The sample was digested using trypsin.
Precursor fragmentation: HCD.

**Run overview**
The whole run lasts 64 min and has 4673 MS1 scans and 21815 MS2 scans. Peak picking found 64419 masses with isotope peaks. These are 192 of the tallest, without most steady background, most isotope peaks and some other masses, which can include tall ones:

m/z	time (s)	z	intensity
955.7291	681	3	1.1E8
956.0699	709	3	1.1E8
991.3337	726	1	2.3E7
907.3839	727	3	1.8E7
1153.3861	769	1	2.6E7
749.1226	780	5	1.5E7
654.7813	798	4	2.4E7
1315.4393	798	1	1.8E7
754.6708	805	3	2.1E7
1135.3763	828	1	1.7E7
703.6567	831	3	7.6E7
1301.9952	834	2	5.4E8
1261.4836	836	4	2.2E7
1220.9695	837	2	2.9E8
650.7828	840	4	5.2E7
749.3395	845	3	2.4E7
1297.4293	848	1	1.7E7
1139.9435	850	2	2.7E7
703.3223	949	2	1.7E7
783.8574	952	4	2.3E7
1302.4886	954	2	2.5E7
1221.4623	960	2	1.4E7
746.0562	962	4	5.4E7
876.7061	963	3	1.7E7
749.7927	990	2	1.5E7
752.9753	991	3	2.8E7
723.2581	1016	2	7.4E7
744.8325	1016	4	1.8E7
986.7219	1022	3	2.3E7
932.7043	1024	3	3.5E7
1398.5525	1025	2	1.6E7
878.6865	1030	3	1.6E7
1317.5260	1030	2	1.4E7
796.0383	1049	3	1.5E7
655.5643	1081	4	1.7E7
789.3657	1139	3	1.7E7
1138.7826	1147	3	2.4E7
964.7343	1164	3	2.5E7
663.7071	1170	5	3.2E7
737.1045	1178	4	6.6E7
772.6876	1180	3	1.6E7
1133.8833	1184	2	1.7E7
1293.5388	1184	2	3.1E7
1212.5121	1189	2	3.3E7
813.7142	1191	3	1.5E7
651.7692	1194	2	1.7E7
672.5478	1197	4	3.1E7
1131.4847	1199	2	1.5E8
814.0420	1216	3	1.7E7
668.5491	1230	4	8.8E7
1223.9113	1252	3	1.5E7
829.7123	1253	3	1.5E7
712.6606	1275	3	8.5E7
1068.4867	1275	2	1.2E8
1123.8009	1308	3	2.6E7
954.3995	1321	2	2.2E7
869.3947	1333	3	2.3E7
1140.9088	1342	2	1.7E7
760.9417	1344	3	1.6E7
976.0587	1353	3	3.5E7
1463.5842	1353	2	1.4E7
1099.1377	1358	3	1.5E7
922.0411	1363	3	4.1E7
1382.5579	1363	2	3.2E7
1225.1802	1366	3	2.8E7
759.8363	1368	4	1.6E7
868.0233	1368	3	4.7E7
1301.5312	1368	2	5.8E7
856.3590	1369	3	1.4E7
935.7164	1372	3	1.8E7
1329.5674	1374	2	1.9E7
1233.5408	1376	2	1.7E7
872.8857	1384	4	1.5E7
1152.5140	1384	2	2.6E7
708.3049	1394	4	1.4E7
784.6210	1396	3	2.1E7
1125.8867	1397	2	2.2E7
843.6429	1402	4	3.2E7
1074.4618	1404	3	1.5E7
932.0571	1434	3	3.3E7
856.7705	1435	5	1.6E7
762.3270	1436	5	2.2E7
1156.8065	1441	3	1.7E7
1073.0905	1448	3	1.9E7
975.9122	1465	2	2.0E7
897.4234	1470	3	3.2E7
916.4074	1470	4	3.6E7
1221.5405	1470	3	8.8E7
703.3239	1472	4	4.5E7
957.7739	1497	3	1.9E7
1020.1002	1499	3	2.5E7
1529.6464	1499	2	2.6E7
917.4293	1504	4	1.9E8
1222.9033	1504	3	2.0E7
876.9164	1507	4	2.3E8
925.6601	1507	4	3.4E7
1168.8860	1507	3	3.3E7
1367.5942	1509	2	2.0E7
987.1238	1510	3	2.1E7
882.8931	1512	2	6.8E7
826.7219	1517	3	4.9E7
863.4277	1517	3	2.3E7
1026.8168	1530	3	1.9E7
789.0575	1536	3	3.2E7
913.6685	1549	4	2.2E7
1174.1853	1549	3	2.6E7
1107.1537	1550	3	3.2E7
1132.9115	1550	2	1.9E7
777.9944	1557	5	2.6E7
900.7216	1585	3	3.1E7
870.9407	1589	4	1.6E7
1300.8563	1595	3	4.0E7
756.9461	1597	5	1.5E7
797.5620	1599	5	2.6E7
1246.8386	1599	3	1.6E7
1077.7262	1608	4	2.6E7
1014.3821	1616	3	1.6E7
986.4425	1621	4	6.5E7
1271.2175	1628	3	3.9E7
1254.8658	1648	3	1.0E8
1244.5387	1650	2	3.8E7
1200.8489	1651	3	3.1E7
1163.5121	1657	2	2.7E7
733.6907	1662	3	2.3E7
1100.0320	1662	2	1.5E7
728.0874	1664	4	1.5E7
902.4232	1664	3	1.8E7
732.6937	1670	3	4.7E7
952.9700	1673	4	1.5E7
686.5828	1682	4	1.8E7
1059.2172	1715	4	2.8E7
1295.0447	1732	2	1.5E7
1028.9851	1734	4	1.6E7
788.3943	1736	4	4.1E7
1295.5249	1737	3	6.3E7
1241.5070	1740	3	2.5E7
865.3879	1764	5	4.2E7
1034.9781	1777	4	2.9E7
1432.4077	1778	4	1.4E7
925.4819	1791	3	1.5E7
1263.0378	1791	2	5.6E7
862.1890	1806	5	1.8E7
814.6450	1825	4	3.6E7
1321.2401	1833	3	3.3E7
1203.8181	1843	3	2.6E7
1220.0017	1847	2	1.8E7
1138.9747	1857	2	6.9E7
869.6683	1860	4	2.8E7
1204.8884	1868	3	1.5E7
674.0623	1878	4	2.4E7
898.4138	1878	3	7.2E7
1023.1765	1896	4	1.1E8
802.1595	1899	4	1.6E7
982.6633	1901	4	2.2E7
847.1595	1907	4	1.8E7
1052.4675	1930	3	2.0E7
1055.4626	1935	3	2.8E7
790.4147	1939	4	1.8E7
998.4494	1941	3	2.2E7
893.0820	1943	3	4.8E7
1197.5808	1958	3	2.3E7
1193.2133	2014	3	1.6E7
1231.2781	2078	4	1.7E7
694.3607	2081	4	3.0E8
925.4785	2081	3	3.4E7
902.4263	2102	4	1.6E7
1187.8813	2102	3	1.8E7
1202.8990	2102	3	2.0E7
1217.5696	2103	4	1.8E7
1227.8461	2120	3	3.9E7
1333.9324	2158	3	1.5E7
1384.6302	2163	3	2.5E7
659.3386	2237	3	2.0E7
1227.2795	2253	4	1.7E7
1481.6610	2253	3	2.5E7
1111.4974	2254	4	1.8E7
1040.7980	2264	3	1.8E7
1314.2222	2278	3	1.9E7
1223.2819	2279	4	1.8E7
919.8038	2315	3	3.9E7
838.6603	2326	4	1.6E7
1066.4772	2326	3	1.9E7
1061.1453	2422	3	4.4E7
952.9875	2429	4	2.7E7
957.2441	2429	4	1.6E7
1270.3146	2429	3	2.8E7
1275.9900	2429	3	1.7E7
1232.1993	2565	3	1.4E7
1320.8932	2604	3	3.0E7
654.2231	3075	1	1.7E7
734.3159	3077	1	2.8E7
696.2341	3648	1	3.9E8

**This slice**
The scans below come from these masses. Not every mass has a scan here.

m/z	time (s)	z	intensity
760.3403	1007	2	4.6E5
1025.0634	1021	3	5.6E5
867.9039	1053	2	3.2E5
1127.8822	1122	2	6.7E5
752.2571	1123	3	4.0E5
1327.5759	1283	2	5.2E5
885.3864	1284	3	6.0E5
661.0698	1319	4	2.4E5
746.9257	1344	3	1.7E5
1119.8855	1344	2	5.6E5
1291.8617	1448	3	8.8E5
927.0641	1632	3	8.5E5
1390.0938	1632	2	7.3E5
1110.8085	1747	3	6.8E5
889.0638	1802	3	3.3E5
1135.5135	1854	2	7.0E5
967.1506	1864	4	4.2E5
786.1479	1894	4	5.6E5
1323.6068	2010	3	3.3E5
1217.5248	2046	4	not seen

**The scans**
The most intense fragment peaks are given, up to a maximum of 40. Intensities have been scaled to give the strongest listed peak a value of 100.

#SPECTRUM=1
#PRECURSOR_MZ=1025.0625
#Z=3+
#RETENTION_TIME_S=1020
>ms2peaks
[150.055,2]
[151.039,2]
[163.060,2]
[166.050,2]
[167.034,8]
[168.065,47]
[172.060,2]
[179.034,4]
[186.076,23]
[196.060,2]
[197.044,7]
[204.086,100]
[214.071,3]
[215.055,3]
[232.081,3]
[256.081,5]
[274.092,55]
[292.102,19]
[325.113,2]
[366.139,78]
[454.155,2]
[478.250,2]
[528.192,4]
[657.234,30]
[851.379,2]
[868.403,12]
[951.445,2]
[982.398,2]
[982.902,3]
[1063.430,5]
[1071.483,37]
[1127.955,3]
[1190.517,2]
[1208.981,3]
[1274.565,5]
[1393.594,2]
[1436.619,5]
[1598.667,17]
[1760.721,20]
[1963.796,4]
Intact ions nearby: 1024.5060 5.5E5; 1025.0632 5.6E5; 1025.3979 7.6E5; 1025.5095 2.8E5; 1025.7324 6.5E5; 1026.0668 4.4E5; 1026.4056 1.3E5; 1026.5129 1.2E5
Peak identities: no assignments
Candidate: no confident match

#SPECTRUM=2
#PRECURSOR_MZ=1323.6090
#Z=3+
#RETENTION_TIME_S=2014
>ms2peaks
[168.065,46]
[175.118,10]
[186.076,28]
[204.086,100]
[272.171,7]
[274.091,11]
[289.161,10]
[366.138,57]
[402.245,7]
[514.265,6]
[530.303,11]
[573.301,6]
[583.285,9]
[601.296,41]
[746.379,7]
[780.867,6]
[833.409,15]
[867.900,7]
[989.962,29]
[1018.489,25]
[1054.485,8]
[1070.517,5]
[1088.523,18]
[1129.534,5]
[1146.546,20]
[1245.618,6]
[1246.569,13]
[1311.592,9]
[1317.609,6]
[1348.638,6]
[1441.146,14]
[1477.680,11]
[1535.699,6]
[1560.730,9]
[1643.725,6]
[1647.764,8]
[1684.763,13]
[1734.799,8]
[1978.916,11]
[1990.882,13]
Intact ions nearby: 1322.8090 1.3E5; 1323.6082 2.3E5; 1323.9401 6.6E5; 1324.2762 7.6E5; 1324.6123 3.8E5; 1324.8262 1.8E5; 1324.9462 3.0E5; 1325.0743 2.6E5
Peak identities:
y1 +R 175.12
y2 +N 289.16
y3 +L 402.25
y4 +Q 530.30
y6 +SE 746.38
y7 +S 833.41
y9 +GQ 1018.49
y10 +Q 1146.55
y11 +V 1245.62
y16 1560.73
y16 2+ 780.87
y17 +S 1647.76
y18 +S 1734.80
y18 2+ 867.90
y20 +PF 1978.92
y20 2+ 989.96
y21 2+ +E 1054.49
y25 2+ 1246.57
y28 2+ +PYE 1441.15
y33 2+ 1684.76
b6 601.30
b11 1088.52
b13 +PY 1348.64
b14 +E 1477.68
b19 1990.88
b6-H2O 583.29
b11-H2O 1070.52
a6 573.30
precursor-H2O 3+ 1317.61
PPYGV internal 514.27
Candidate: SPPYGVPTTSTPYEGPTEEPFSSGGGGSVQGQSSEQLNR (90%)

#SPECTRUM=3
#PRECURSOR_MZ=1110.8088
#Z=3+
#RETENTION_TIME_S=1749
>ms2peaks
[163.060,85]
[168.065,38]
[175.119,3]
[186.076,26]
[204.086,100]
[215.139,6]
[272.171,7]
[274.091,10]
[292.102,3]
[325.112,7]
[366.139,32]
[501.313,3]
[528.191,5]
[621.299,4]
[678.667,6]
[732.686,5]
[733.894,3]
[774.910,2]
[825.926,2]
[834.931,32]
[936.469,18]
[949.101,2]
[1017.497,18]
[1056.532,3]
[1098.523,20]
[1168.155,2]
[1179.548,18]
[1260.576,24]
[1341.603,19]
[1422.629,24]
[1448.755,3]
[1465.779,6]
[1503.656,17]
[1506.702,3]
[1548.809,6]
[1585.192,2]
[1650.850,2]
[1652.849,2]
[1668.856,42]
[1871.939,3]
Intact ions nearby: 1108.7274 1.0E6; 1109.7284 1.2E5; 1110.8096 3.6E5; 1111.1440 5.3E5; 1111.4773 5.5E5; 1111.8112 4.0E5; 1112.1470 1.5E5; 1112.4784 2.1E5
Peak identities:
y1 +R 175.12
y2 +P 272.17
y4 +TK 501.31
HexNAc-2H2O 168.07
HexNAc-H2O 186.08
HexNAc 204.09
HexHexNAc 366.14
Hex2HexNAc 528.19
Y3 3+ 678.67
Y4 3+ 732.69
Y1 2+ 834.93
Y2 2+ 936.47
Y3 2+ 1017.50
Y4 2+ 1098.52
Y5 2+ 1179.55
Y0 1465.78
Y1 1668.86
Y2 1871.94
Candidate: VTFFNLNETKPR plus an N-glycan near 1865 Da; its composition is open (90%)

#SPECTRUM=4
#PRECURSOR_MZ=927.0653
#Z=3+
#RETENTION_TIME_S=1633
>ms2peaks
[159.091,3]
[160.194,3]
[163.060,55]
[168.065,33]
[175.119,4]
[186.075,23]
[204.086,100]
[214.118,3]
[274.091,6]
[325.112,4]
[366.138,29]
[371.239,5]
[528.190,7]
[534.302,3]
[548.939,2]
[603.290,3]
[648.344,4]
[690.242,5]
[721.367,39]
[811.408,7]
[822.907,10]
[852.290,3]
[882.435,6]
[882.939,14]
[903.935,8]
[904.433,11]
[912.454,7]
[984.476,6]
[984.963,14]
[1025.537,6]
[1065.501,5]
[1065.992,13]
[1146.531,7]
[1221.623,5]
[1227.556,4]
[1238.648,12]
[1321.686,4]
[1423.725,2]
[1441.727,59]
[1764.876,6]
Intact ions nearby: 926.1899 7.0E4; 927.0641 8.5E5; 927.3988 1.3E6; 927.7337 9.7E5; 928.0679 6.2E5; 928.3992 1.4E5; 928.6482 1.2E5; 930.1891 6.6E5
Peak identities:
y1 +R 175.12
y3 +PV 371.24
y4 +Y 534.30
y5 +N 648.34
y6 +Y 811.41
y7 +T 912.45
y8 +I 1025.54
b2 +VN 214.12
HexNAc-2H2O 168.07
HexNAc-H2O 186.08
HexNAc 204.09
HexHexNAc 366.14
Hex2HexNAc 528.19
Y2 3+ 548.94
Y1 2+ 721.37
Y2 2+ 822.91
Y3 2+ 903.94
Y4 2+ 984.96
Y5 2+ 1065.99
Y0 1238.65
Y1 1441.73
Y3 2+ isotope 904.43
Candidate: VNITYNYPVR plus an N-glycan near 1541 Da; its composition is open (90%)

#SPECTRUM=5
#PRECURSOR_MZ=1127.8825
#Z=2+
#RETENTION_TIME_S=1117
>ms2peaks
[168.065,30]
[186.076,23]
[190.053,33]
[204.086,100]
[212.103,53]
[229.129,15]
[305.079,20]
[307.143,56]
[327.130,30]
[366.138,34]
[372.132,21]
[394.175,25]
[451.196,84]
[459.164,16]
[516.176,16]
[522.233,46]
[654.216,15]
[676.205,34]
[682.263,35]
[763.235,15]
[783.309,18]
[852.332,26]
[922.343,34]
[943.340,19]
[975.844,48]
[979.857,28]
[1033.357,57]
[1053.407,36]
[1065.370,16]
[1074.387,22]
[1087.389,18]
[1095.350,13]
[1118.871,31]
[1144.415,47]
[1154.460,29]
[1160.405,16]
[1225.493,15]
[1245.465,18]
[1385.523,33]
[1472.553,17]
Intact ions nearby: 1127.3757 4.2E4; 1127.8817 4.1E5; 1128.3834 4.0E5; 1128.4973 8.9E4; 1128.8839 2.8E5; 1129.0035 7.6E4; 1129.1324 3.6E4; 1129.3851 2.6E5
Peak identities:
y2 +C(+57.02)K 307.14
y3 +S 394.18
y11 1160.41
y18 2+ 975.84
y19 2+ +D 1033.36
b1 +(+42.01)-M(+15.99) 190.05
b2 +D 305.08
b4 +PN 516.18
b5 +C(+57.02) 676.21
b6 +S 763.24
b9 +C(+57.02)AT 1095.35
precursor-H2O 2+ 1118.87
DPN internal 327.13
PNC(+57.02) internal 372.13
PNC(+57.02)S internal 459.16
Candidate: (+42.01)-M(+15.99)DPNC(+57.02)SC(+57.02)ATGGSC(+57.02)SC(+57.02)ASSC(+57.02)K (90%)

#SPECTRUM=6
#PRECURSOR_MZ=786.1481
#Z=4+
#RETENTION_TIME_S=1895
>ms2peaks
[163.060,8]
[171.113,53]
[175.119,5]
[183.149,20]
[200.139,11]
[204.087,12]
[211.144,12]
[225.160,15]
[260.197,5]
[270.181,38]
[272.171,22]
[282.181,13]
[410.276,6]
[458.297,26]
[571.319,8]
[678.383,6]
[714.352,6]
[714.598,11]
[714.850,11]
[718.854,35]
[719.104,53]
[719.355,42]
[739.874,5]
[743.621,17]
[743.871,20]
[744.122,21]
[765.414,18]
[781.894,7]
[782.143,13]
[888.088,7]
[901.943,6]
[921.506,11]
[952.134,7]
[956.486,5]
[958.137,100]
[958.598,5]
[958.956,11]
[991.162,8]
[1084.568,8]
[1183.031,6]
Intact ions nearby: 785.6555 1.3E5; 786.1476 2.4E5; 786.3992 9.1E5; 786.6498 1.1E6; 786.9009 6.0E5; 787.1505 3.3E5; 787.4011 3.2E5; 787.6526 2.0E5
Peak identities:
y2 +LK 260.20
y4 +PT 458.30
y6 +GY 678.38
y7 +S 765.41
y9 +GV 921.51
y10 +Y 1084.57
y13 2+ +C(+57.02)NK 743.87
y16 2+ +TNT 901.94
y17 2+ +N 958.96
y24 3+ 888.09
y26 3+ +PL 958.14
y26 4+ 718.85
y27 3+ +V 991.16
y27 4+ 743.62
b2 +GI 171.11
b3 +V 270.18
precursor-NH3 4+ 781.89
PL-CO internal 183.15
AK internal 200.14
PL internal 211.14
PLA internal 282.18
PLAK internal 410.28
y26 4+ isotope 719.10
y26 4+ 2nd isotope 719.36
precursor-NH3 4+ isotope 782.14
Candidate: GIVPLAKVDC(+57.02)TANTNTC(+57.02)NKYGVSGYPTLK (90%)

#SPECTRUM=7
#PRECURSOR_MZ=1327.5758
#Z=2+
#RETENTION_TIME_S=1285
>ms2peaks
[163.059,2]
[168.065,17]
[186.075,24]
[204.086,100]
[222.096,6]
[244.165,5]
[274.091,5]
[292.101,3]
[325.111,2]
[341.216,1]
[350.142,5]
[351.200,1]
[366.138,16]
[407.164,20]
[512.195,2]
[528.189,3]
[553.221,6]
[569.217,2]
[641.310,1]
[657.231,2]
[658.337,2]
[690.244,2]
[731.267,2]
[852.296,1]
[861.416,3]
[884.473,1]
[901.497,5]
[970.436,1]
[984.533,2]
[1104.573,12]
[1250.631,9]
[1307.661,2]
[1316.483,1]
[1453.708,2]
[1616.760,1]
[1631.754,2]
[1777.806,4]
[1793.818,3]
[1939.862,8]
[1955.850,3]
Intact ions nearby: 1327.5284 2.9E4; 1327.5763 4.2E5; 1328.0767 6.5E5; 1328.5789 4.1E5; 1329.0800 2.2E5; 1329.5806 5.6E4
Peak identities:
y2 +PK 244.17
b3 +LNL 341.22
b6 +TTD 658.34
b6-NH3 641.31
HexNAc-2H2O 168.07
HexNAc-H2O 186.08
HexNAc 204.09
HexHexNAc 366.14
HexHexNAcFuc 512.20
Hex2HexNAc 528.19
Y0 901.50
Y1 1104.57
Y1+Fuc 1250.63
Y2 1307.66
Y2+Fuc 1453.71
Y4 1631.75
Y5 1793.82
Candidate: LNLTTDPK plus an N-glycan near 1753 Da; its composition is open (90%)

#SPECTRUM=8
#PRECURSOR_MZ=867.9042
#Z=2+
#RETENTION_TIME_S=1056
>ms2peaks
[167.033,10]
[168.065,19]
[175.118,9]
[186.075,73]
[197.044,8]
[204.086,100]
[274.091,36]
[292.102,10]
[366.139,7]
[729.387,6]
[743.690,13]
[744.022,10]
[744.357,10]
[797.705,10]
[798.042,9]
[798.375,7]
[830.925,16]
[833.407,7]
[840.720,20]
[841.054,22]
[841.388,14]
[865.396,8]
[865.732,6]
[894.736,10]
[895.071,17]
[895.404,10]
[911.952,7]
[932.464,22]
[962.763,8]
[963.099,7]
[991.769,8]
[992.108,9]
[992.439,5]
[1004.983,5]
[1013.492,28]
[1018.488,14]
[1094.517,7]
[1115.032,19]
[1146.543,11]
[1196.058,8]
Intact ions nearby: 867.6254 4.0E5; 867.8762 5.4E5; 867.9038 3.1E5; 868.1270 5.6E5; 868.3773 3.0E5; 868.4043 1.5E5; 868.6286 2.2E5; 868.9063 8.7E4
Compared with scan 2, the neutral mass is about 2234.01 Da lighter. Recurring here: scan 2's y1, y7, y9 and y10.
Peak identities:
y1 +R 175.12
y7 833.41
y9 +GQ 1018.49
y10 +Q 1146.54
Candidate: SSGGGGSVQGQSSEQLNR (60%); or other (40%)

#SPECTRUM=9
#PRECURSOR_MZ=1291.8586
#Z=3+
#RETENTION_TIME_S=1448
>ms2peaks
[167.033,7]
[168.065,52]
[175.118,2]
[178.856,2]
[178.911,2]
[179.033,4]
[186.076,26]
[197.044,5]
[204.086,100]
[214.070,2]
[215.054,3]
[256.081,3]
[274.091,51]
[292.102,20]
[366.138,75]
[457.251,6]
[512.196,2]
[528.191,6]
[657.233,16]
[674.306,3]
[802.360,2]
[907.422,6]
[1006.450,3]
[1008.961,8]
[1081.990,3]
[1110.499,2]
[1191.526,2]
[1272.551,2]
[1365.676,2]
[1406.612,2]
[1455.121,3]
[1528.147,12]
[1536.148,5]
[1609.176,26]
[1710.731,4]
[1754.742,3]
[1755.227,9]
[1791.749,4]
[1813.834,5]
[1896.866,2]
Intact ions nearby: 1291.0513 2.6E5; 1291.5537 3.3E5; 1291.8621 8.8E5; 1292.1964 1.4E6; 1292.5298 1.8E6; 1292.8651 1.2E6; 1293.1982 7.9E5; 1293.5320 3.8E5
Peak identities:
y1 +R 175.12
y4 +PGQ 457.25
y6 +GC(+57.02) 674.31
y7 +Q 802.36
y9 +GF 1006.45
y13 1406.61
HexNAc-2H2O 168.07
HexNAc-H2O 186.08
HexNAc 204.09
NeuAc-H2O 274.09
NeuAc 292.10
HexHexNAc 366.14
HexHexNAcFuc 512.20
Hex2HexNAc 528.19
HexHexNAcNeuAc 657.23
Y0 2+ 907.42
Y1 2+ 1008.96
Y1+Fuc 2+ 1081.99
Y2 2+ 1110.50
Y3 2+ 1191.53
Y4 2+ 1272.55
Y0 1813.83
Candidate: GPPGVN(+2059.73)GTQGFQGC(+57.02)PGQR (90%)

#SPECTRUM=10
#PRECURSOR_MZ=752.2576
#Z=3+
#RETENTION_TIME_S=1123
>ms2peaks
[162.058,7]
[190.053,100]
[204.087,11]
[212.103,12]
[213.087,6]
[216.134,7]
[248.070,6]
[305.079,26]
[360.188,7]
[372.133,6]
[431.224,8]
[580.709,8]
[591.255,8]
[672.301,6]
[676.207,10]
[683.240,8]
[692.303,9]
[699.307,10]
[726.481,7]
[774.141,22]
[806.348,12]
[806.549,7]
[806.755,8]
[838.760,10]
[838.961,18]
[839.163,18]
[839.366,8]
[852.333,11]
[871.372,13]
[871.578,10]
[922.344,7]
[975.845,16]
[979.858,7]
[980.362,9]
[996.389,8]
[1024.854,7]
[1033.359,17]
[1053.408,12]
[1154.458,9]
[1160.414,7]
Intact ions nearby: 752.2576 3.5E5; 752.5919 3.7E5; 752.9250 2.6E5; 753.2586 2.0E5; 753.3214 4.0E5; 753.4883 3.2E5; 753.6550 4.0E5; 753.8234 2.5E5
The same neutral mass as scan 5, at another charge and at about the same time. Shared peaks include that scan's b1, b2, b5, y11, y18 2+ and y19 2+.
Peak identities:
y11 1160.41
y11 2+ 580.71
y18 2+ 975.85
y19 2+ +D 1033.36
b1 +(+42.01)-M(+15.99) 190.05
b2 +D 305.08
b5 +PNC(+57.02) 676.21
y19-NH3 2+ 1024.85
a1 162.06
PNC(+57.02) internal 372.13
Candidate: (+42.01)-M(+15.99)DPNC(+57.02)SC(+57.02)ATGGSC(+57.02)SC(+57.02)ASSC(+57.02)K (60%); or other (40%)

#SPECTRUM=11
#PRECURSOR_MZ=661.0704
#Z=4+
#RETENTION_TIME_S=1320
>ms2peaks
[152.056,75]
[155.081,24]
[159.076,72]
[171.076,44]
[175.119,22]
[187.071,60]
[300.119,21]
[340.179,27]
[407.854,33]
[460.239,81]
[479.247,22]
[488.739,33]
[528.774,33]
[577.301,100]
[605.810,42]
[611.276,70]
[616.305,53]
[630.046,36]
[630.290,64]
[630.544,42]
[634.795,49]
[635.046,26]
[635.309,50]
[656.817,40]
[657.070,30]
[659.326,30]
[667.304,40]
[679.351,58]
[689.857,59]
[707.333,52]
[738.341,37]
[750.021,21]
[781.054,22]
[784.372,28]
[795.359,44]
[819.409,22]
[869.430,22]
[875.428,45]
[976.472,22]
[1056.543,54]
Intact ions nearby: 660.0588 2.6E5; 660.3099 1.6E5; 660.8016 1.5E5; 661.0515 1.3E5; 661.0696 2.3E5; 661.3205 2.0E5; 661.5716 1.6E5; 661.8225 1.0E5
Peak identities:
y1 +R 175.12
y10 1056.54
y10 2+ 528.77
y11 2+ +P 577.30
y12 2+ +G 605.81
y14 2+ +PA 689.86
y14 3+ 460.24
y15 3+ +G 479.25
y19 2+ 875.43
y20 3+ +P 616.31
y21 3+ +G 635.31
y26 3+ 781.05
b2 +GE 187.07
b8 667.30
b9 +A 738.34
b10 +G 795.36
a2 159.08
precursor-NH3 4+ 656.82
GP internal 155.08
P(+15.99)G internal 171.08
precursor-NH3 4+ isotope 657.07
Candidate: GEGGPP(+15.99)GVAGPP(+15.99)GGSGPAGPP(+15.99)GP(+15.99)QGVKGER (35%); or other (65%)

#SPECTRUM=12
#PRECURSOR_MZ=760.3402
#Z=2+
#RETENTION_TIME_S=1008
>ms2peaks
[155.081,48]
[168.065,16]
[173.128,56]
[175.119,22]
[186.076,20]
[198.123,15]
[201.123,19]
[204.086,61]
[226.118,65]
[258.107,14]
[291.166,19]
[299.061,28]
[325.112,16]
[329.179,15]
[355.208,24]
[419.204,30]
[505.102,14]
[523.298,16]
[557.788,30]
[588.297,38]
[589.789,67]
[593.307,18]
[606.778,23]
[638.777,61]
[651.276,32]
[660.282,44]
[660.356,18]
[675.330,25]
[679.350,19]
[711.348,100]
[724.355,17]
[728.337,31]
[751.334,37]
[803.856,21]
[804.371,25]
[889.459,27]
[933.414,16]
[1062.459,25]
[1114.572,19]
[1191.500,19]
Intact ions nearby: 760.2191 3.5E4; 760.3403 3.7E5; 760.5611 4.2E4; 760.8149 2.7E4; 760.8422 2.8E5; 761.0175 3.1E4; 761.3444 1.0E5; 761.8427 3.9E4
Peak identities:
y3 +GSK 291.17
y6 +PAE 588.30
y7 +S 675.33
y8 +E 804.37
y9 +E 933.41
y10 +E 1062.46
y11 +E 1191.50
y12 2+ +Q 660.28
b2 +TV 201.12
b3 +Q 329.18
y12-H2O 2+ 651.28
a2 173.13
precursor-H2O 2+ 751.33
AEG internal 258.11
Candidate: TVQEEEESPAEGSK (99%)

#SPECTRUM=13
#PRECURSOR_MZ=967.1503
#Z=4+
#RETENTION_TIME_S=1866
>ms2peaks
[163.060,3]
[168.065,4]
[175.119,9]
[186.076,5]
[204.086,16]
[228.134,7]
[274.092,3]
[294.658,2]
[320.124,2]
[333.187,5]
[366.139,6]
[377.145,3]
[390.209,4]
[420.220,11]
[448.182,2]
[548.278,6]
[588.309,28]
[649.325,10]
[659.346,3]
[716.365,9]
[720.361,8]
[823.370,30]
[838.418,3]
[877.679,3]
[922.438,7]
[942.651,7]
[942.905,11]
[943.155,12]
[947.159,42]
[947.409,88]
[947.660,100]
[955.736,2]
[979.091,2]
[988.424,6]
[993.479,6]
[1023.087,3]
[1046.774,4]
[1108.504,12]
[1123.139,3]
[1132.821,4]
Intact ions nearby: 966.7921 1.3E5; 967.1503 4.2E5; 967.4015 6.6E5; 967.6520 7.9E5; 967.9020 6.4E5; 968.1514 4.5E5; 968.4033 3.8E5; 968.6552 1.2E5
Peak identities: no assignments
Candidate: unassigned

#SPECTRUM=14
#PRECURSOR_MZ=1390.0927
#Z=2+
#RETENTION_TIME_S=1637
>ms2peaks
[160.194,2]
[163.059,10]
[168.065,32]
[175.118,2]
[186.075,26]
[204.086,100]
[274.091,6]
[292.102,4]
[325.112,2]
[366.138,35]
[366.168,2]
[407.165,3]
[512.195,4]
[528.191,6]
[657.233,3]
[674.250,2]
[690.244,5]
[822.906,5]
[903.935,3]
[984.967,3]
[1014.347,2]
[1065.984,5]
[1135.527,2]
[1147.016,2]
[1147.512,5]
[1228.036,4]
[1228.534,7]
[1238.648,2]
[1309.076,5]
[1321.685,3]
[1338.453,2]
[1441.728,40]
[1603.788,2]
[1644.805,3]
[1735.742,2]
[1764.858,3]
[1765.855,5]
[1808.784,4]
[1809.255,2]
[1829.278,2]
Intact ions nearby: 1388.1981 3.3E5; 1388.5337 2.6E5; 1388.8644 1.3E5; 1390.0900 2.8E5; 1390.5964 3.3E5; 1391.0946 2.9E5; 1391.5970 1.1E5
Peak identities: no assignments
Candidate: not identified

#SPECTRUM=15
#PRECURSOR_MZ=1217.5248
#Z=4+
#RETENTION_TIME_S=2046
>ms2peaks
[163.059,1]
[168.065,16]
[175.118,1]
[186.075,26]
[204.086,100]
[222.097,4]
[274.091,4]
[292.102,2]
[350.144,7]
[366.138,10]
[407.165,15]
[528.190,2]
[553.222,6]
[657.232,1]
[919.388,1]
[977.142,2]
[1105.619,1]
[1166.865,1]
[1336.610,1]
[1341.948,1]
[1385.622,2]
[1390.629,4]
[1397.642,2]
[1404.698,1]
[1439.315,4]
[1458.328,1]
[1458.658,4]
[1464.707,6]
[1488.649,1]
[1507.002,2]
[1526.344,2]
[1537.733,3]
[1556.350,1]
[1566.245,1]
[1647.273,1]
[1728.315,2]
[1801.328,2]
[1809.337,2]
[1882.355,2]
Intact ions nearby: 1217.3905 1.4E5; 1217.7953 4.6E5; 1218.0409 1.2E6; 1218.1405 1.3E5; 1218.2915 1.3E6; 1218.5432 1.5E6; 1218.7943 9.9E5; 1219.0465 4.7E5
Peak identities: no assignments
Candidate: no peptide assigned

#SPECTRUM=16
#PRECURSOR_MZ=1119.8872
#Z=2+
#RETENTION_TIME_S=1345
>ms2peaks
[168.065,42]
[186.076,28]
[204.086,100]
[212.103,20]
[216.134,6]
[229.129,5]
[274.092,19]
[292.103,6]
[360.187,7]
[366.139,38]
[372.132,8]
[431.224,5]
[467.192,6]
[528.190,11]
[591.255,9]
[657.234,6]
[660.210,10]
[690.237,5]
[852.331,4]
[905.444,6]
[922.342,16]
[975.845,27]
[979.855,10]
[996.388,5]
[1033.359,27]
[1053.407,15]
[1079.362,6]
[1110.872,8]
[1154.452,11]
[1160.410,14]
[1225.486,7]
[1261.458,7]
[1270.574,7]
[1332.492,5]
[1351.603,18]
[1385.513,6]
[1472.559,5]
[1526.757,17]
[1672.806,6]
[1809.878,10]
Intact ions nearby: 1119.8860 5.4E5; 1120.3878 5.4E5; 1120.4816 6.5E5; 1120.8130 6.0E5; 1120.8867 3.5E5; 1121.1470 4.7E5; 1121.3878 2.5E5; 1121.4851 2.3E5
Against scan 5, this peptide measures about 15.99 Da lighter. The peaks in common include that scan's y11, y18 2+ and y19 2+. Shifted by that mass: that scan's b5 to 660.21, b9 to 1079.36.
Peak identities:
y11 1160.41
y12 +T 1261.46
y13 +A 1332.49
y18 2+ 975.85
y19 2+ +D 1033.36
b5 660.21
b9 1079.36
precursor-H2O 2+ 1110.87
Candidate: (+42.01)-MDPNC(+57.02)SC(+57.02)ATGGSC(+57.02)SC(+57.02)ASSC(+57.02)K (90%)

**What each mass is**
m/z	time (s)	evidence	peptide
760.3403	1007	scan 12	TVQEEEESPAEGSK
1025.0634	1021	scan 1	unassigned
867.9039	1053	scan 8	SSGGGGSVQGQSSEQLNR (uncertain)
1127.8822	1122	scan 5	(+42.01)-M(+15.99)DPNC(+57.02)SC(+57.02)ATGGSC(+57.02)SC(+57.02)ASSC(+57.02)K
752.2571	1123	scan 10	(+42.01)-M(+15.99)DPNC(+57.02)SC(+57.02)ATGGSC(+57.02)SC(+57.02)ASSC(+57.02)K (uncertain)
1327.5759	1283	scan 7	LNLTTDPK with an N-glycan of about 1753 Da, composition not settled
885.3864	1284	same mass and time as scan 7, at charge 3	LNLTTDPK, glycosylated (about 1753 Da of glycan, composition uncertain)
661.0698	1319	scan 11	GEGGPP(+15.99)GVAGPP(+15.99)GGSGPAGPP(+15.99)GP(+15.99)QGVKGER (only a guess)
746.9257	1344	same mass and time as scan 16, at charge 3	(+42.01)-MDPNC(+57.02)SC(+57.02)ATGGSC(+57.02)SC(+57.02)ASSC(+57.02)K
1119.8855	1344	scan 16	(+42.01)-MDPNC(+57.02)SC(+57.02)ATGGSC(+57.02)SC(+57.02)ASSC(+57.02)K
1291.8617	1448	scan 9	GPPGVN(+2059.73)GTQGFQGC(+57.02)PGQR
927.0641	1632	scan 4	VNITYNYPVR with an N-glycan of about 1541 Da, composition not settled
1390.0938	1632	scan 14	unassigned
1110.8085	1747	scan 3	VTFFNLNETKPR, glycosylated (about 1865 Da of glycan, composition uncertain)
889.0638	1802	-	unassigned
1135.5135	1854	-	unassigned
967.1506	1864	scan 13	unassigned
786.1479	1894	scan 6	GIVPLAKVDC(+57.02)TANTNTC(+57.02)NKYGVSGYPTLK
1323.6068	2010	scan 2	SPPYGVPTTSTPYEGPTEEPFSSGGGGSVQGQSSEQLNR
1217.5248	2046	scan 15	unassigned